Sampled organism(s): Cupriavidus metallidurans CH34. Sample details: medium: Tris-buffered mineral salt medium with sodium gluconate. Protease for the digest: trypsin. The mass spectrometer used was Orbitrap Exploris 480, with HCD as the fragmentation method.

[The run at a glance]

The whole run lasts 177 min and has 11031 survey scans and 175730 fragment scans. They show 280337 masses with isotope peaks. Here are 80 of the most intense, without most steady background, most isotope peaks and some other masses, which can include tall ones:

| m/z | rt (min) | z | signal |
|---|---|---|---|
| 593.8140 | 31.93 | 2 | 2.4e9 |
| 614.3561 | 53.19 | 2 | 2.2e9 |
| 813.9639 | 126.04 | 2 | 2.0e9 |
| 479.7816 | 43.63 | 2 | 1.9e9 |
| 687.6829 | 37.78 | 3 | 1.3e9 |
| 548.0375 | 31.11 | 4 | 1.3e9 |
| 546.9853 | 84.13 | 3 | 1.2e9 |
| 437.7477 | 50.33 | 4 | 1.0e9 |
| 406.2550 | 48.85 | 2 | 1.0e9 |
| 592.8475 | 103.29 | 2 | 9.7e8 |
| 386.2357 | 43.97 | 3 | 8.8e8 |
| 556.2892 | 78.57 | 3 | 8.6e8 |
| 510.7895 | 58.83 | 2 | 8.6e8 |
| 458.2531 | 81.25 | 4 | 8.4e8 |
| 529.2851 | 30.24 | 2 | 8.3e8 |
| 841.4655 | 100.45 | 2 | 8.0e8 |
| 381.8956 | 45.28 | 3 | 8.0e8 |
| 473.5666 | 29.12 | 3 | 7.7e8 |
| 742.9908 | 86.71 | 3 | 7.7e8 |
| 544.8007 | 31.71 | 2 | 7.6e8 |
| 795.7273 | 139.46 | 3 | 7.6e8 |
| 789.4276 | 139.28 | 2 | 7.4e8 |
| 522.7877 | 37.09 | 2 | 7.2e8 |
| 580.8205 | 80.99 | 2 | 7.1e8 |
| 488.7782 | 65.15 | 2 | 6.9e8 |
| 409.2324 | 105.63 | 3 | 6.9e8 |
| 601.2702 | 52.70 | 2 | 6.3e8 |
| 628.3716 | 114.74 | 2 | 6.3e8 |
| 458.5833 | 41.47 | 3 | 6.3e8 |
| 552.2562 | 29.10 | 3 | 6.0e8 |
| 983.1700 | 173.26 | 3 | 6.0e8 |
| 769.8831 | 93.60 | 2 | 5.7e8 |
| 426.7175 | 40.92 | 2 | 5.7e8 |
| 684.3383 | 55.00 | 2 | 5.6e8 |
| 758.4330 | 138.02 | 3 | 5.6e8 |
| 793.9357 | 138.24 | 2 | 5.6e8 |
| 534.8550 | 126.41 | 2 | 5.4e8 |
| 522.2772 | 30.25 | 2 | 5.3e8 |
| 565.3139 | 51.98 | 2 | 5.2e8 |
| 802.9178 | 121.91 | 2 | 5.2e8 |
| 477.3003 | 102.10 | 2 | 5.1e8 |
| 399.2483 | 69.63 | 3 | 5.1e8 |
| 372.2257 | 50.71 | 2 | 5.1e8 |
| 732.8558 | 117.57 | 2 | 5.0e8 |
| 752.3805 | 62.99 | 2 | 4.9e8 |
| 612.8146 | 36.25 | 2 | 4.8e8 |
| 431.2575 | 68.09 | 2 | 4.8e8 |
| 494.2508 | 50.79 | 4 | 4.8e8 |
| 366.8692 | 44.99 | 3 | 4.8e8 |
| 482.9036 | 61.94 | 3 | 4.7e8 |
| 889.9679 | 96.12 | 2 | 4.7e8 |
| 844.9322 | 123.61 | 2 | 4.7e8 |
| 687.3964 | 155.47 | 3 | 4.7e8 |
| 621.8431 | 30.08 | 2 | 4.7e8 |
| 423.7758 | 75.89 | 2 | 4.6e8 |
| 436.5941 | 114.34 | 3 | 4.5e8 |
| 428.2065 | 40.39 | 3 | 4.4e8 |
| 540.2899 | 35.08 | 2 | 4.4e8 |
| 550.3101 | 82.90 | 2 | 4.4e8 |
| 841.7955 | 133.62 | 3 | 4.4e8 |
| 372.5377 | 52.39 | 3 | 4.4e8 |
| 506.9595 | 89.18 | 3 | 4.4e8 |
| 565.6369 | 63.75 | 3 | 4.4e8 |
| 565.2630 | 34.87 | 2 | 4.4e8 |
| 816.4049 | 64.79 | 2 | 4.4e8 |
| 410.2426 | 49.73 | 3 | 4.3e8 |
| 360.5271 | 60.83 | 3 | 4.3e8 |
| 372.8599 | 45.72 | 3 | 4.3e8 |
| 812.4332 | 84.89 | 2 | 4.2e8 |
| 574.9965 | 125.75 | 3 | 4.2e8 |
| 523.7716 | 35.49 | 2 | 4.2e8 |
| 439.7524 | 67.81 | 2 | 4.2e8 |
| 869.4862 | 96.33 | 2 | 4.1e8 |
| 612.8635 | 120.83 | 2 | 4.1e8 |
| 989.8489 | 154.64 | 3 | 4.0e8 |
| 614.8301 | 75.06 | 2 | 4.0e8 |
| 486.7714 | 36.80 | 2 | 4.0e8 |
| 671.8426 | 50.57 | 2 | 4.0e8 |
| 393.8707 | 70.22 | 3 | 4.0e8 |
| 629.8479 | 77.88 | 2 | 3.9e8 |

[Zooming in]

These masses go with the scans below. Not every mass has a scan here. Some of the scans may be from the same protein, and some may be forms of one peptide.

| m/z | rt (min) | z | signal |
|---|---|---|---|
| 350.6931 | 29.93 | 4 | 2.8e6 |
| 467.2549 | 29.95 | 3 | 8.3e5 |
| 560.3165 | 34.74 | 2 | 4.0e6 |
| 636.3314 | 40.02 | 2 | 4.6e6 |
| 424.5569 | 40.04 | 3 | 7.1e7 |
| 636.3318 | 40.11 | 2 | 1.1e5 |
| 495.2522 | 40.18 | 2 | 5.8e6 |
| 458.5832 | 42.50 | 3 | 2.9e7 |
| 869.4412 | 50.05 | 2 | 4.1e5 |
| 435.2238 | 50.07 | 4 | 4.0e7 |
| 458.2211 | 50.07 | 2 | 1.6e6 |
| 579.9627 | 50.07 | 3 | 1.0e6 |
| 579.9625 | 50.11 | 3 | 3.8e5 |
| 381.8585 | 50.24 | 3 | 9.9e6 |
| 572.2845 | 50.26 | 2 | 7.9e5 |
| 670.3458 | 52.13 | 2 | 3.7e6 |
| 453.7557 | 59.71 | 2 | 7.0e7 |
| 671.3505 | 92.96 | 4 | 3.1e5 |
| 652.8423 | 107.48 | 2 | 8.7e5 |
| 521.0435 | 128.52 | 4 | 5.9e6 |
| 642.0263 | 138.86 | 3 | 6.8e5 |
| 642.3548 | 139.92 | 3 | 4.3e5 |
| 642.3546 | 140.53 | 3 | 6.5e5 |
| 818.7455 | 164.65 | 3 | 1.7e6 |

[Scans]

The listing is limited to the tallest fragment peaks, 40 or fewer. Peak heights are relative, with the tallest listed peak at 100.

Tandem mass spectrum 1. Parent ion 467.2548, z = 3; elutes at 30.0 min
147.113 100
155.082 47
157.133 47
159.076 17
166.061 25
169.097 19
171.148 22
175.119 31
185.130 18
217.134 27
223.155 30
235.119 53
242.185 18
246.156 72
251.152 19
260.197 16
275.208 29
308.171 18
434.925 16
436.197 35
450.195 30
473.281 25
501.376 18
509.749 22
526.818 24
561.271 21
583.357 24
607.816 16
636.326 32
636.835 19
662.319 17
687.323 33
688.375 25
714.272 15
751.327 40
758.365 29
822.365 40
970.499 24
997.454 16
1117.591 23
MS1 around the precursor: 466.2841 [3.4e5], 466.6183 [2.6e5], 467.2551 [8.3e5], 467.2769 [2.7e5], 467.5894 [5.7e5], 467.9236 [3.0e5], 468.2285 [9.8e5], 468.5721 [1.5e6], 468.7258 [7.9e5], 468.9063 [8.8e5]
Best candidate: KGPFC[+57.0215]DGHLLKK
Match probability: 99%
Fragment ions:
y1+ 147.113
y11++ 636.326
b8++ 450.195
y2+ 275.208
y8+ 970.499
y9+ 1117.591
b2-NH3+ 169.097
int(GHL) 308.171
y4+ 501.376
y10++ 607.816

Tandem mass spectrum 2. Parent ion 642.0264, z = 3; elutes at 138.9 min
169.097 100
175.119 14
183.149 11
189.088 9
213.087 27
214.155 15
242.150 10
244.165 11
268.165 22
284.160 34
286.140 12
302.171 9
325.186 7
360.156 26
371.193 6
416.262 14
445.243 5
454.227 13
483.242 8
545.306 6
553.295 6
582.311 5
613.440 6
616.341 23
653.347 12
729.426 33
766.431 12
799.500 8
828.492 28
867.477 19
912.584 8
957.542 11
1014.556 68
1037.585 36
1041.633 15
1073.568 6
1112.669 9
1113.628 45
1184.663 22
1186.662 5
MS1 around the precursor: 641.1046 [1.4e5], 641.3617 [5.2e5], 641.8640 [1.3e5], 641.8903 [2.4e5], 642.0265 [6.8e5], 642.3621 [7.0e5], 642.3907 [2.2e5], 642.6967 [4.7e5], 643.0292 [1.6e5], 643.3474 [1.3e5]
Best candidate: STILPDFIGLTIAVHNGR
Match probability: 99%
Fragment ions:
y10+ 1037.585
b3-H2O+ 284.160
int(PDF) 360.156
y8+ 867.477
y1+ 175.119
y6+ 653.347
y7+ 766.431
b2+ 189.088
b3+ 302.171
y4+ 483.242
y5+ 582.311

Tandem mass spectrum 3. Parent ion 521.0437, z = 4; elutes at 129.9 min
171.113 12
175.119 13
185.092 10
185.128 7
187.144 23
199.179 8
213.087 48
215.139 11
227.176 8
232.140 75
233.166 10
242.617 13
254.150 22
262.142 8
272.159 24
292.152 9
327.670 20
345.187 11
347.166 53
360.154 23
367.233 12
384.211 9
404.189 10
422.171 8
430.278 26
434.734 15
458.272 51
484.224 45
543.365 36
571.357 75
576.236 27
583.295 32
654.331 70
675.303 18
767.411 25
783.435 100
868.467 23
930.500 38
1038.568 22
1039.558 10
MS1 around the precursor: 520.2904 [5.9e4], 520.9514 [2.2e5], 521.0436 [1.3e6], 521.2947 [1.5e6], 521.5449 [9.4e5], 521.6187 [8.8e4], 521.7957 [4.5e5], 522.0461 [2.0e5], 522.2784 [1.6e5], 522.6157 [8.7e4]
Best candidate: RSTILPDFIGLTIAVHN[+0.9840]GR
Match probability: 99%
Fragment ions:
b7+ 783.435
y2+ 232.140
b5+ 571.357
y6+ 654.331
y3+ 347.166
b4+ 458.272
int(PD) 213.087
y4+ 484.224
b8+ 930.500
a5+ 543.365
y5+ 583.295
a4+ 430.278
y7+ 767.411
int(GLT) 272.159
y8+ 868.467
int(TI-CO) 187.144
int(PDF) 360.154
int(GLT-H2O) 254.150
y10+ 1038.568
y6++ 327.670
y8++ 434.734
y1+ 175.119
y4++ 242.617
int(IG) 171.113
int(TI) 215.139
b3+ 345.187
int(PD-CO) 185.092
y7++ 384.211
y5++ 292.152
int(IL) 227.176
int(IL-CO) 199.179
int(IA) 185.128

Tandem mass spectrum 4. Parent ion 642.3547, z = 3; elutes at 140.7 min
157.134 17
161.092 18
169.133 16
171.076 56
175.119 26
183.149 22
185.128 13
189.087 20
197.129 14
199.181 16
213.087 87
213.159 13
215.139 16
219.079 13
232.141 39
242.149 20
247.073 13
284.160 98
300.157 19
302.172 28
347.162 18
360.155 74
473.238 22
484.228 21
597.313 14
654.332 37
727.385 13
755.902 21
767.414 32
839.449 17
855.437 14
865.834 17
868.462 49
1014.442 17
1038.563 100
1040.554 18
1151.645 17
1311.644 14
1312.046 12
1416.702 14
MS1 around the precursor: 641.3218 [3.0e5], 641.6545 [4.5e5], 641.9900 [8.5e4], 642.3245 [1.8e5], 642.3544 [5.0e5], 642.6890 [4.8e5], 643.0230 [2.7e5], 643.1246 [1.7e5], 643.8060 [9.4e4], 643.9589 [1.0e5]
Compared with scan 2, the neutral mass is about 0.98 Da heavier. Shared peaks include scan 2's b2+, b3+ and y1+. Shifted by that mass: that scan's y4+ to 484.228, y6+ to 654.332, y7+ to 767.414, y8+ to 868.462, y10+ to 1038.563.
Best candidate: STILPDFIGLTIAVHN[+0.9840]GR
Match probability: 99%
Fragment ions:
y10+ 1038.563
b3-H2O+ 284.160
int(PD) 213.087
int(PDF) 360.155
b2-H2O+ 171.076
y8+ 868.462
y2+ 232.141
y6+ 654.332
y7+ 767.414
b3+ 302.172
y1+ 175.119
int(LPDF) 473.238
y14++ 755.902
y4+ 484.228
b2+ 189.087
a2+ 161.092
y3+ 347.162
y11+ 1151.645
int(IA-CO) 157.134
int(TI) 215.139
int(TI-H2O) 197.129
int(IA) 185.128

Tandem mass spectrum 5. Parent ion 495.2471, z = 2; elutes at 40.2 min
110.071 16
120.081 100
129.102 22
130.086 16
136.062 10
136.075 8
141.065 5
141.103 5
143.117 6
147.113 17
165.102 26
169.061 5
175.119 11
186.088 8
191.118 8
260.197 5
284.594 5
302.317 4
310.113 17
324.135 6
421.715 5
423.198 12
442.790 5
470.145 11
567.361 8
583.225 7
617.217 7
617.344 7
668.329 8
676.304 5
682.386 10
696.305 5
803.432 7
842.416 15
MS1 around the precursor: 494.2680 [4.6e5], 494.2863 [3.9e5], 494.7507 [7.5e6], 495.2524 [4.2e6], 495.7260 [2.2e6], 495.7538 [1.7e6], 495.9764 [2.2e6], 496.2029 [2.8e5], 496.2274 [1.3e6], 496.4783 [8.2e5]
Best candidate: FC[+57.0215]DGHLLK
Match probability: 99%
Fragment ions:
imm F 120.081
y1-H2O+ 129.102
y1+ 147.113
int(DGH) 310.113
y1-NH3+ 130.086
imm H 110.071
y7+ 842.416
int(DGHL) 423.198
int(C[+57.0215]DGH) 470.145
y6+ 682.386
y5+ 567.361
b5+ 617.217
y7++ 421.715
y2+ 260.197

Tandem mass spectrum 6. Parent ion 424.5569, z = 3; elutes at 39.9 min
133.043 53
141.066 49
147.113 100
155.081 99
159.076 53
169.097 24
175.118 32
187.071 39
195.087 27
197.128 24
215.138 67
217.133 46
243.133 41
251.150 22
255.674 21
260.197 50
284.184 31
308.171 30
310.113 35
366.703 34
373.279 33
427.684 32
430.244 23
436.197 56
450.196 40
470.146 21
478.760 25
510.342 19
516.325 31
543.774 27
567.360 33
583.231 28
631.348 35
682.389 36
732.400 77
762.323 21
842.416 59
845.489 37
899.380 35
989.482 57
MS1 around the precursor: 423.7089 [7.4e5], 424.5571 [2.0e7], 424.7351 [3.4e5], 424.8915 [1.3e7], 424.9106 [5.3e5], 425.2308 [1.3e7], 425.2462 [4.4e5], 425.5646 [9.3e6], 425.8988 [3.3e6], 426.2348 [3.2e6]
Against scan 1, the neutral mass is about 128.09 Da lighter. Shared peaks include scan 1's b8++ and y1+. Moved by the same mass, divided by the ion's charge: scan 1's y4+ to 373.279 (y3+ here), y8+ to 842.416 (y7+ here), y9+ to 989.482 (y8+ here), y10++ to 543.774 (y9++ here).
Best candidate: KGPFC[+57.0215]DGHLLK
Match probability: 99%
Fragment ions:
y1+ 147.113
y7+ 842.416
y8+ 989.482
imm C(cam) 133.043
y2+ 260.197
b8++ 450.196
y6+ 682.389
int(DGH) 310.113
b8+ 899.380
y3+ 373.279
y5+ 567.360
y5++ 284.184
int(GHL) 308.171
y9++ 543.774
b2-NH3+ 169.097
b4+ 430.244
int(C[+57.0215]DGH) 470.146
b7+ 762.323
y4++ 255.674
y4+ 510.342

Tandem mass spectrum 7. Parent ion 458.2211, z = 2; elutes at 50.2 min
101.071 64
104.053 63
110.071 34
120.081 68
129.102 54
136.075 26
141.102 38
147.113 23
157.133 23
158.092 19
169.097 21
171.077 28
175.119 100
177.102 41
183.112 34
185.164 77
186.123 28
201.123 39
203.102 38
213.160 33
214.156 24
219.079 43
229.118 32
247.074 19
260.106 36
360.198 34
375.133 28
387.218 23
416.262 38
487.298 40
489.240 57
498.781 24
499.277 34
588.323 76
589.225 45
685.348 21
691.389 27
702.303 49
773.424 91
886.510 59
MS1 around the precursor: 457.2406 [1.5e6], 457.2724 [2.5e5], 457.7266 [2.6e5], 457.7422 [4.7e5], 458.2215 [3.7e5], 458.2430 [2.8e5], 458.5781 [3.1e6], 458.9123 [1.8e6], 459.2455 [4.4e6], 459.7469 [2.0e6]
Best candidate: TENMVGHK
Match probability: 35%
Fragment ions:
imm M 104.053
y1-H2O+ 129.102
a2+ 203.102
imm H 110.071
y1+ 147.113
y6+ 685.348

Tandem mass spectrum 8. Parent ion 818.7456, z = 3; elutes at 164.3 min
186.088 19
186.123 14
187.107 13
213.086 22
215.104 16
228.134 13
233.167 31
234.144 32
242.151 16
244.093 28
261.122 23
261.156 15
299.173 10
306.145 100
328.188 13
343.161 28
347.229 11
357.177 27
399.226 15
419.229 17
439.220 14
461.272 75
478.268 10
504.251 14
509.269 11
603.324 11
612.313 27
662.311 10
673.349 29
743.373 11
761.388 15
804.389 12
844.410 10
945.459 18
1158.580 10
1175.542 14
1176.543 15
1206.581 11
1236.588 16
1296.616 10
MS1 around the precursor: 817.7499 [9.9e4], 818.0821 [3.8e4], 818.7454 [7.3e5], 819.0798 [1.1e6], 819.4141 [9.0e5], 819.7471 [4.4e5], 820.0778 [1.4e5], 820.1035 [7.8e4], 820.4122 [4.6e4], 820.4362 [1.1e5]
Best candidate: SLADREGTNGGETERSQLHLQR
Match probability: 30%
Fragment ions:
y14-NH3++ 804.389

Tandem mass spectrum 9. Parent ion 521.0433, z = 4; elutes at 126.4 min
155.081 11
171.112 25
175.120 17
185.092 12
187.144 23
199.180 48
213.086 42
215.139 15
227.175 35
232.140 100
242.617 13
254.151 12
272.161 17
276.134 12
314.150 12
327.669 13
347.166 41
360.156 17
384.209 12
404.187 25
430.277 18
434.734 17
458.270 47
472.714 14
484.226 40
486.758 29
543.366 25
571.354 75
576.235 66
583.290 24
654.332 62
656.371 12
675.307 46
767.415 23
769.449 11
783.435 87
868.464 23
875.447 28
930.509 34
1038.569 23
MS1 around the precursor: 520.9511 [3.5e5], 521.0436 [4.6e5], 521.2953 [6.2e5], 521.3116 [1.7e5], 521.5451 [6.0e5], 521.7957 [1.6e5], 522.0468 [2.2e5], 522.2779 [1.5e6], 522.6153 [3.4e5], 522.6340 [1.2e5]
The same precursor as scan 3, but 3 min earlier. Shared peaks include that scan's y5+, y6+, y6++, y7+, y7++, y8+, y8++ and y10+.
Best candidate: RSTILPDFIGLTIAVHN[+0.9840]GR
Match probability: 99%
Fragment ions:
y2+ 232.140
b7+ 783.435
b5+ 571.354
y6+ 654.332
int(IL-CO) 199.180
b4+ 458.270
int(PD) 213.086
y3+ 347.166
y4+ 484.226
int(IL) 227.175
b8+ 930.509
int(IG) 171.112
y5+ 583.290
y8+ 868.464
int(TI-CO) 187.144
y10+ 1038.569
y7+ 767.415
a4+ 430.277
int(GLT) 272.161
int(PDF) 360.156
y1+ 175.120
y8++ 434.734
int(TI) 215.139
y6++ 327.669
y4++ 242.617
y7++ 384.209
int(PD-CO) 185.092
int(GLT-H2O) 254.151

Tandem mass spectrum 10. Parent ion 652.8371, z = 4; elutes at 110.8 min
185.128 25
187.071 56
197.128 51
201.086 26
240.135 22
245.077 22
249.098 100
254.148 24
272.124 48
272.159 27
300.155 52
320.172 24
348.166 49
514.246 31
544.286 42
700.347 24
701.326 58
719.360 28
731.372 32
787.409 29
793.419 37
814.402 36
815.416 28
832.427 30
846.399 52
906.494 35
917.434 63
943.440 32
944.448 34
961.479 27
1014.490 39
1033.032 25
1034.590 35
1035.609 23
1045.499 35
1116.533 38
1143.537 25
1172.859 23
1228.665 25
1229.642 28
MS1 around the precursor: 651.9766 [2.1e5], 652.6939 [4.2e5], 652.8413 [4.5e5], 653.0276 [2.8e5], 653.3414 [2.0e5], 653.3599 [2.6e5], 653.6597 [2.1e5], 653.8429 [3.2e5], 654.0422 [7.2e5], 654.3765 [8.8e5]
Best candidate: [-17.0265]-QHVPVYVTENMVGHKLGEFAITR
Match probability: 90%
Fragment ions:
b2+ 249.098
int(LGE) 300.155
b3+ 348.166
b5+ 544.286
y7+ 793.419
y9+ 1034.590
y8+ 906.494
y21+++ 787.409
y6-NH3+ 719.360
y11+ 1228.665
y18++ 1033.032
a3+ 320.172

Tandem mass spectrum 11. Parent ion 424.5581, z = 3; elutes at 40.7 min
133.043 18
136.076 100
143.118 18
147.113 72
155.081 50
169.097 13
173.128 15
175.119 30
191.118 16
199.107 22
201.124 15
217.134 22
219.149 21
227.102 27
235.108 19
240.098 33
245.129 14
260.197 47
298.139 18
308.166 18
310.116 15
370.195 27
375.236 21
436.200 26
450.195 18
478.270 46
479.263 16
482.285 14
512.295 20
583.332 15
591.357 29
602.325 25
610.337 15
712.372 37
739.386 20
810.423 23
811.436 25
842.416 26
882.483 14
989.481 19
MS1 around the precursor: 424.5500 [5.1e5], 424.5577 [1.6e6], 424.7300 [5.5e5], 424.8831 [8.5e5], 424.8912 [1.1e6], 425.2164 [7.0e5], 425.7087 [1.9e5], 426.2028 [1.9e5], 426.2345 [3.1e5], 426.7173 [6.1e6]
The same precursor as scan 6. Recurring here: scan 6's b8++, y1+, y2+, y7+ and y8+.
Best candidate: KGPFC[+57.0215]DGHLLK
Match probability: 99%
Fragment ions:
y1+ 147.113
y2+ 260.197
y7+ 842.416
y8+ 989.481
b8++ 450.195
imm C(cam) 133.043
b2-NH3+ 169.097
Looks chimeric with: YPEAVEAHLSR [z=3] - y1+ 175.119, y3+ 375.236, y4+ 512.295, y5+ 583.332, y6+ 712.372, y7+ 811.436, y8+ 882.483

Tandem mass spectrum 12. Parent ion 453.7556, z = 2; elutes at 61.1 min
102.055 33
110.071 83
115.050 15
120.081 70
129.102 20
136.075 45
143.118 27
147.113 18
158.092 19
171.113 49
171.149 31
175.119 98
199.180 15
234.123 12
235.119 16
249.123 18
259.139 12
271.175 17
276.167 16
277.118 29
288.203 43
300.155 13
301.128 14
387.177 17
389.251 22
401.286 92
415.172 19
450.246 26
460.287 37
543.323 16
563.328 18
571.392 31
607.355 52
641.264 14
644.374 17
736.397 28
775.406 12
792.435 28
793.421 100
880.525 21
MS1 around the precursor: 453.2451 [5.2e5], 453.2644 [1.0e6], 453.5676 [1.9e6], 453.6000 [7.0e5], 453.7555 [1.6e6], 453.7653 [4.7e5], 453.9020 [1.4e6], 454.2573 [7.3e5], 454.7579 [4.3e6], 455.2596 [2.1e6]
Best candidate: LGEFAITR
Match probability: 99%
Fragment ions:
y7+ 793.421
y1+ 175.119
imm F 120.081
y5+ 607.355
b2+ 171.113
y4+ 460.287
imm E 102.055
int(EF) 277.118
y6+ 736.397
a2+ 143.118
y3+ 389.251
y1-NH3+ 158.092
int(EF-CO) 249.123
y2+ 276.167
b3+ 300.155
y2-NH3+ 259.139
y7-H2O+ 775.406

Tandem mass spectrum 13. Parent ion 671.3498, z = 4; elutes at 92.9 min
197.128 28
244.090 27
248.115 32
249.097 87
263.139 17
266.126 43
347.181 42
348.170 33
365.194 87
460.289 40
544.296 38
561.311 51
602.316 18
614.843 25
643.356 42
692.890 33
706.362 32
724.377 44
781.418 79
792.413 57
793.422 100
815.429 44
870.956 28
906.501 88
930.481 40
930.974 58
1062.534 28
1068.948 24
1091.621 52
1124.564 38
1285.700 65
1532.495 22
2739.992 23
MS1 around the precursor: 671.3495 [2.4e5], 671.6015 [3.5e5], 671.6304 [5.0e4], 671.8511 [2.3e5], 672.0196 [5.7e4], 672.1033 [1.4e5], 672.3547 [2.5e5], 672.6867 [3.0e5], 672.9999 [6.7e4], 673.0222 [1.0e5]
Best candidate: QHVPVYVTENMVGHK[+57.0215]LGEFAITR
Match probability: 70%
Fragment ions:
y7+ 793.422
y8+ 906.501
b2-NH3+ 249.097
b3+ 365.194
y11+ 1285.700
y9+ 1091.621
b5+ 561.311
b6+ 724.377
y14++ 815.429
b2+ 266.126
y11++ 643.356
b3-H2O+ 347.181
y4+ 460.289
y16++ 930.481
b5-NH3+ 544.296
b3-NH3+ 348.170
y12++ 692.890
b2-H2O+ 248.115
b6-H2O+ 706.362
y15-H2O++ 870.956
int(VP) 197.128
y10++ 614.843
int(VY) 263.139

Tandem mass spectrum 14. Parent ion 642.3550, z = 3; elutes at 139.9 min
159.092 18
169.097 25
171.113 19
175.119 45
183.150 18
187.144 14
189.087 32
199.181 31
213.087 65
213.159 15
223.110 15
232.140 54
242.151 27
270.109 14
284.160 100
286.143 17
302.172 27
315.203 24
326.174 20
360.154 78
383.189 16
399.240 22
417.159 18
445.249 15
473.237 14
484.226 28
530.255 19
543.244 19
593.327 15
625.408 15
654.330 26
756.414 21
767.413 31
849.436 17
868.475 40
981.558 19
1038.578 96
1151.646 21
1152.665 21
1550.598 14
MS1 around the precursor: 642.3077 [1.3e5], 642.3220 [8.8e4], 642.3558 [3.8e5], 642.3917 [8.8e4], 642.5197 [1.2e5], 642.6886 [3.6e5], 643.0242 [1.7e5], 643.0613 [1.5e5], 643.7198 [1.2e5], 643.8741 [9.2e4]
Same precursor as scan 4. Shared peaks include that scan's y1+, y2+, y4+, y6+, y7+, y8+, y10+ and y11+.
Best candidate: STILPDFIGLTIAVHN[+0.9840]GR
Match probability: 98%
Fragment ions:
b3-H2O+ 284.160
y10+ 1038.578
int(PDF) 360.154
int(PD) 213.087
y2+ 232.140
y1+ 175.119
y8+ 868.475
b2+ 189.087
y7+ 767.413
y4+ 484.226
b3+ 302.172
y6+ 654.330
y11+ 1151.646
int(LPD) 326.174
y9+ 981.558
int(IG) 171.113
int(LPDF) 473.237

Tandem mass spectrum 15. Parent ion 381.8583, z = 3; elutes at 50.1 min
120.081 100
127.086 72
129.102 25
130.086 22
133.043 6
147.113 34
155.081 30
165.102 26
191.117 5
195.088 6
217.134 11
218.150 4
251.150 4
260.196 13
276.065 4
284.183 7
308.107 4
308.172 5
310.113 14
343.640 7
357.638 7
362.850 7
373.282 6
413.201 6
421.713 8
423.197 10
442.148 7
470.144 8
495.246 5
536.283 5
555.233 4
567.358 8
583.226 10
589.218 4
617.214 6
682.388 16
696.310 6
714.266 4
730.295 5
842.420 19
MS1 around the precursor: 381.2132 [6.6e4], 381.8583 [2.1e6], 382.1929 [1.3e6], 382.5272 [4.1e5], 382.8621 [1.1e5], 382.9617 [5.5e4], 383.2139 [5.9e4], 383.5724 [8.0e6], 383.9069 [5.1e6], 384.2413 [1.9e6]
Relative to scan 6, this peptide measures about 128.10 Da lighter. Shared peaks include that scan's y1+, y2+, y3+, y5+, y5++, y6+ and y7+.
Best candidate: GPFC[+57.0215]DGHLLK
Match probability: 99%
Fragment ions:
imm F 120.081
a2+ 127.086
y1+ 147.113
b2+ 155.081
y1-H2O+ 129.102
y1-NH3+ 130.086
y7+ 842.420
y6+ 682.388
int(DGH) 310.113
y2+ 260.196
int(DGHL) 423.197
y7++ 421.713
int(C[+57.0215]DGH) 470.144
y5+ 567.358
y9+++ 362.850
y5++ 284.183
y7-NH3++ 413.201
y3+ 373.282
int(GH) 195.088
imm C(cam) 133.043
int(GHL) 308.172
y8++ 495.246
int(PFC[+57.0215]DGH) 714.266
int(FC[+57.0215]) 308.107
int(HL) 251.150
int(C[+57.0215]D) 276.065

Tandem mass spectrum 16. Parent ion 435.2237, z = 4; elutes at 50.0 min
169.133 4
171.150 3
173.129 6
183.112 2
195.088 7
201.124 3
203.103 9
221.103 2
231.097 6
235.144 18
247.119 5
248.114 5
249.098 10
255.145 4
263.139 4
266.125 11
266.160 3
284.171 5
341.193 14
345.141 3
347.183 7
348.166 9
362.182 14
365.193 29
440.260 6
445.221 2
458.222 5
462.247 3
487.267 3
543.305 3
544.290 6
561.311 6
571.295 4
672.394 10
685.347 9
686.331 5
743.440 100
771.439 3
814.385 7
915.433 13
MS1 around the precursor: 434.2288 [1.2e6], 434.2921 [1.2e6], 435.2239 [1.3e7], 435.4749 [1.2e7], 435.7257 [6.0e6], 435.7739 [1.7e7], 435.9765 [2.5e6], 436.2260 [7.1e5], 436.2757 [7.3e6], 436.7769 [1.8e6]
Best candidate: QHVPVYVTENMVGHK
Match probability: 99%
Fragment ions:
b3+ 365.193
int(VY-CO) 235.144
y3+ 341.193
y8+ 915.433
b2+ 266.125
b2-NH3+ 249.098
y6+ 685.347
b3-NH3+ 348.166
int(TE-CO) 203.103
b3-H2O+ 347.183
int(GH) 195.088
y7+ 814.385
b5+ 561.311
y4+ 440.260
int(VT-CO) 173.129
int(TE) 231.097
b5-NH3+ 544.290
b2-H2O+ 248.114
y2+ 284.171
y8++ 458.222
y5+ 571.295
int(VY) 263.139
b5-H2O+ 543.305
b4+ 462.247
int(TEN) 345.141
y2-H2O+ 266.160
int(VT) 201.124
int(VT-H2O) 183.112
b4-NH3+ 445.221

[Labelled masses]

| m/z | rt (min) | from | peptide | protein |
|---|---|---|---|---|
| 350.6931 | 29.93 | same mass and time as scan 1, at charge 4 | KGPFC[+57.0215]DGHLLKK | rpsS |
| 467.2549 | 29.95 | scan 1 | KGPFC[+57.0215]DGHLLKK | rpsS |
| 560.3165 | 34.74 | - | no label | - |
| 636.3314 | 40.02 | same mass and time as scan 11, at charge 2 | KGPFC[+57.0215]DGHLLK | rpsS |
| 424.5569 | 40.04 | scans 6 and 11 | KGPFC[+57.0215]DGHLLK | rpsS |
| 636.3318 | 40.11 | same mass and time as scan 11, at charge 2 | KGPFC[+57.0215]DGHLLK | rpsS |
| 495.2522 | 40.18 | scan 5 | FC[+57.0215]DGHLLK | rpsS |
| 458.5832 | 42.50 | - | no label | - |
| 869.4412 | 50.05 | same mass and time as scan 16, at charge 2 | QHVPVYVTENMVGHK | rpsS |
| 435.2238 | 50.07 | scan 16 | QHVPVYVTENMVGHK | rpsS |
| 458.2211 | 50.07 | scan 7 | TENMVGHK (only a guess) | rpsS, if the peptide is right |
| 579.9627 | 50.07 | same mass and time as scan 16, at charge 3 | QHVPVYVTENMVGHK | rpsS |
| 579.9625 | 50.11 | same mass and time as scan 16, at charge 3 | QHVPVYVTENMVGHK | rpsS |
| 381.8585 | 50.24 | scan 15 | GPFC[+57.0215]DGHLLK | rpsS |
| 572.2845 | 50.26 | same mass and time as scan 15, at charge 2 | GPFC[+57.0215]DGHLLK | rpsS |
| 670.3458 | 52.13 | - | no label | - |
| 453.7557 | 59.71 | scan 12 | LGEFAITR | rpsS |
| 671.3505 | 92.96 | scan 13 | QHVPVYVTENMVGHK[+57.0215]LGEFAITR (uncertain) | rpsS, if the peptide is right |
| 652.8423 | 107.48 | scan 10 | [-17.0265]-QHVPVYVTENMVGHKLGEFAITR | rpsS |
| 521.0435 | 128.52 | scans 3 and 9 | RSTILPDFIGLTIAVHN[+0.9840]GR | rpsS |
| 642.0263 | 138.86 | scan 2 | STILPDFIGLTIAVHNGR | rpsS |
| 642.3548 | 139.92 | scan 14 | STILPDFIGLTIAVHN[+0.9840]GR | rpsS |
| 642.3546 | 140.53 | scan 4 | STILPDFIGLTIAVHN[+0.9840]GR | rpsS |
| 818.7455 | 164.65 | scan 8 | SLADREGTNGGETERSQLHLQR (only a guess) | - |

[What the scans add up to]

- Scans 1, 2, 3, 4, 5, 6, 9, 10, 11, 12, 14, 15 and 16: 9 peptides of Small ribosomal subunit protein uS19 (rpsS, Q1LI41). These scans cover residues 7-18 and 37-78 of its 91 residues. Scans 7 and 13 may belong here too.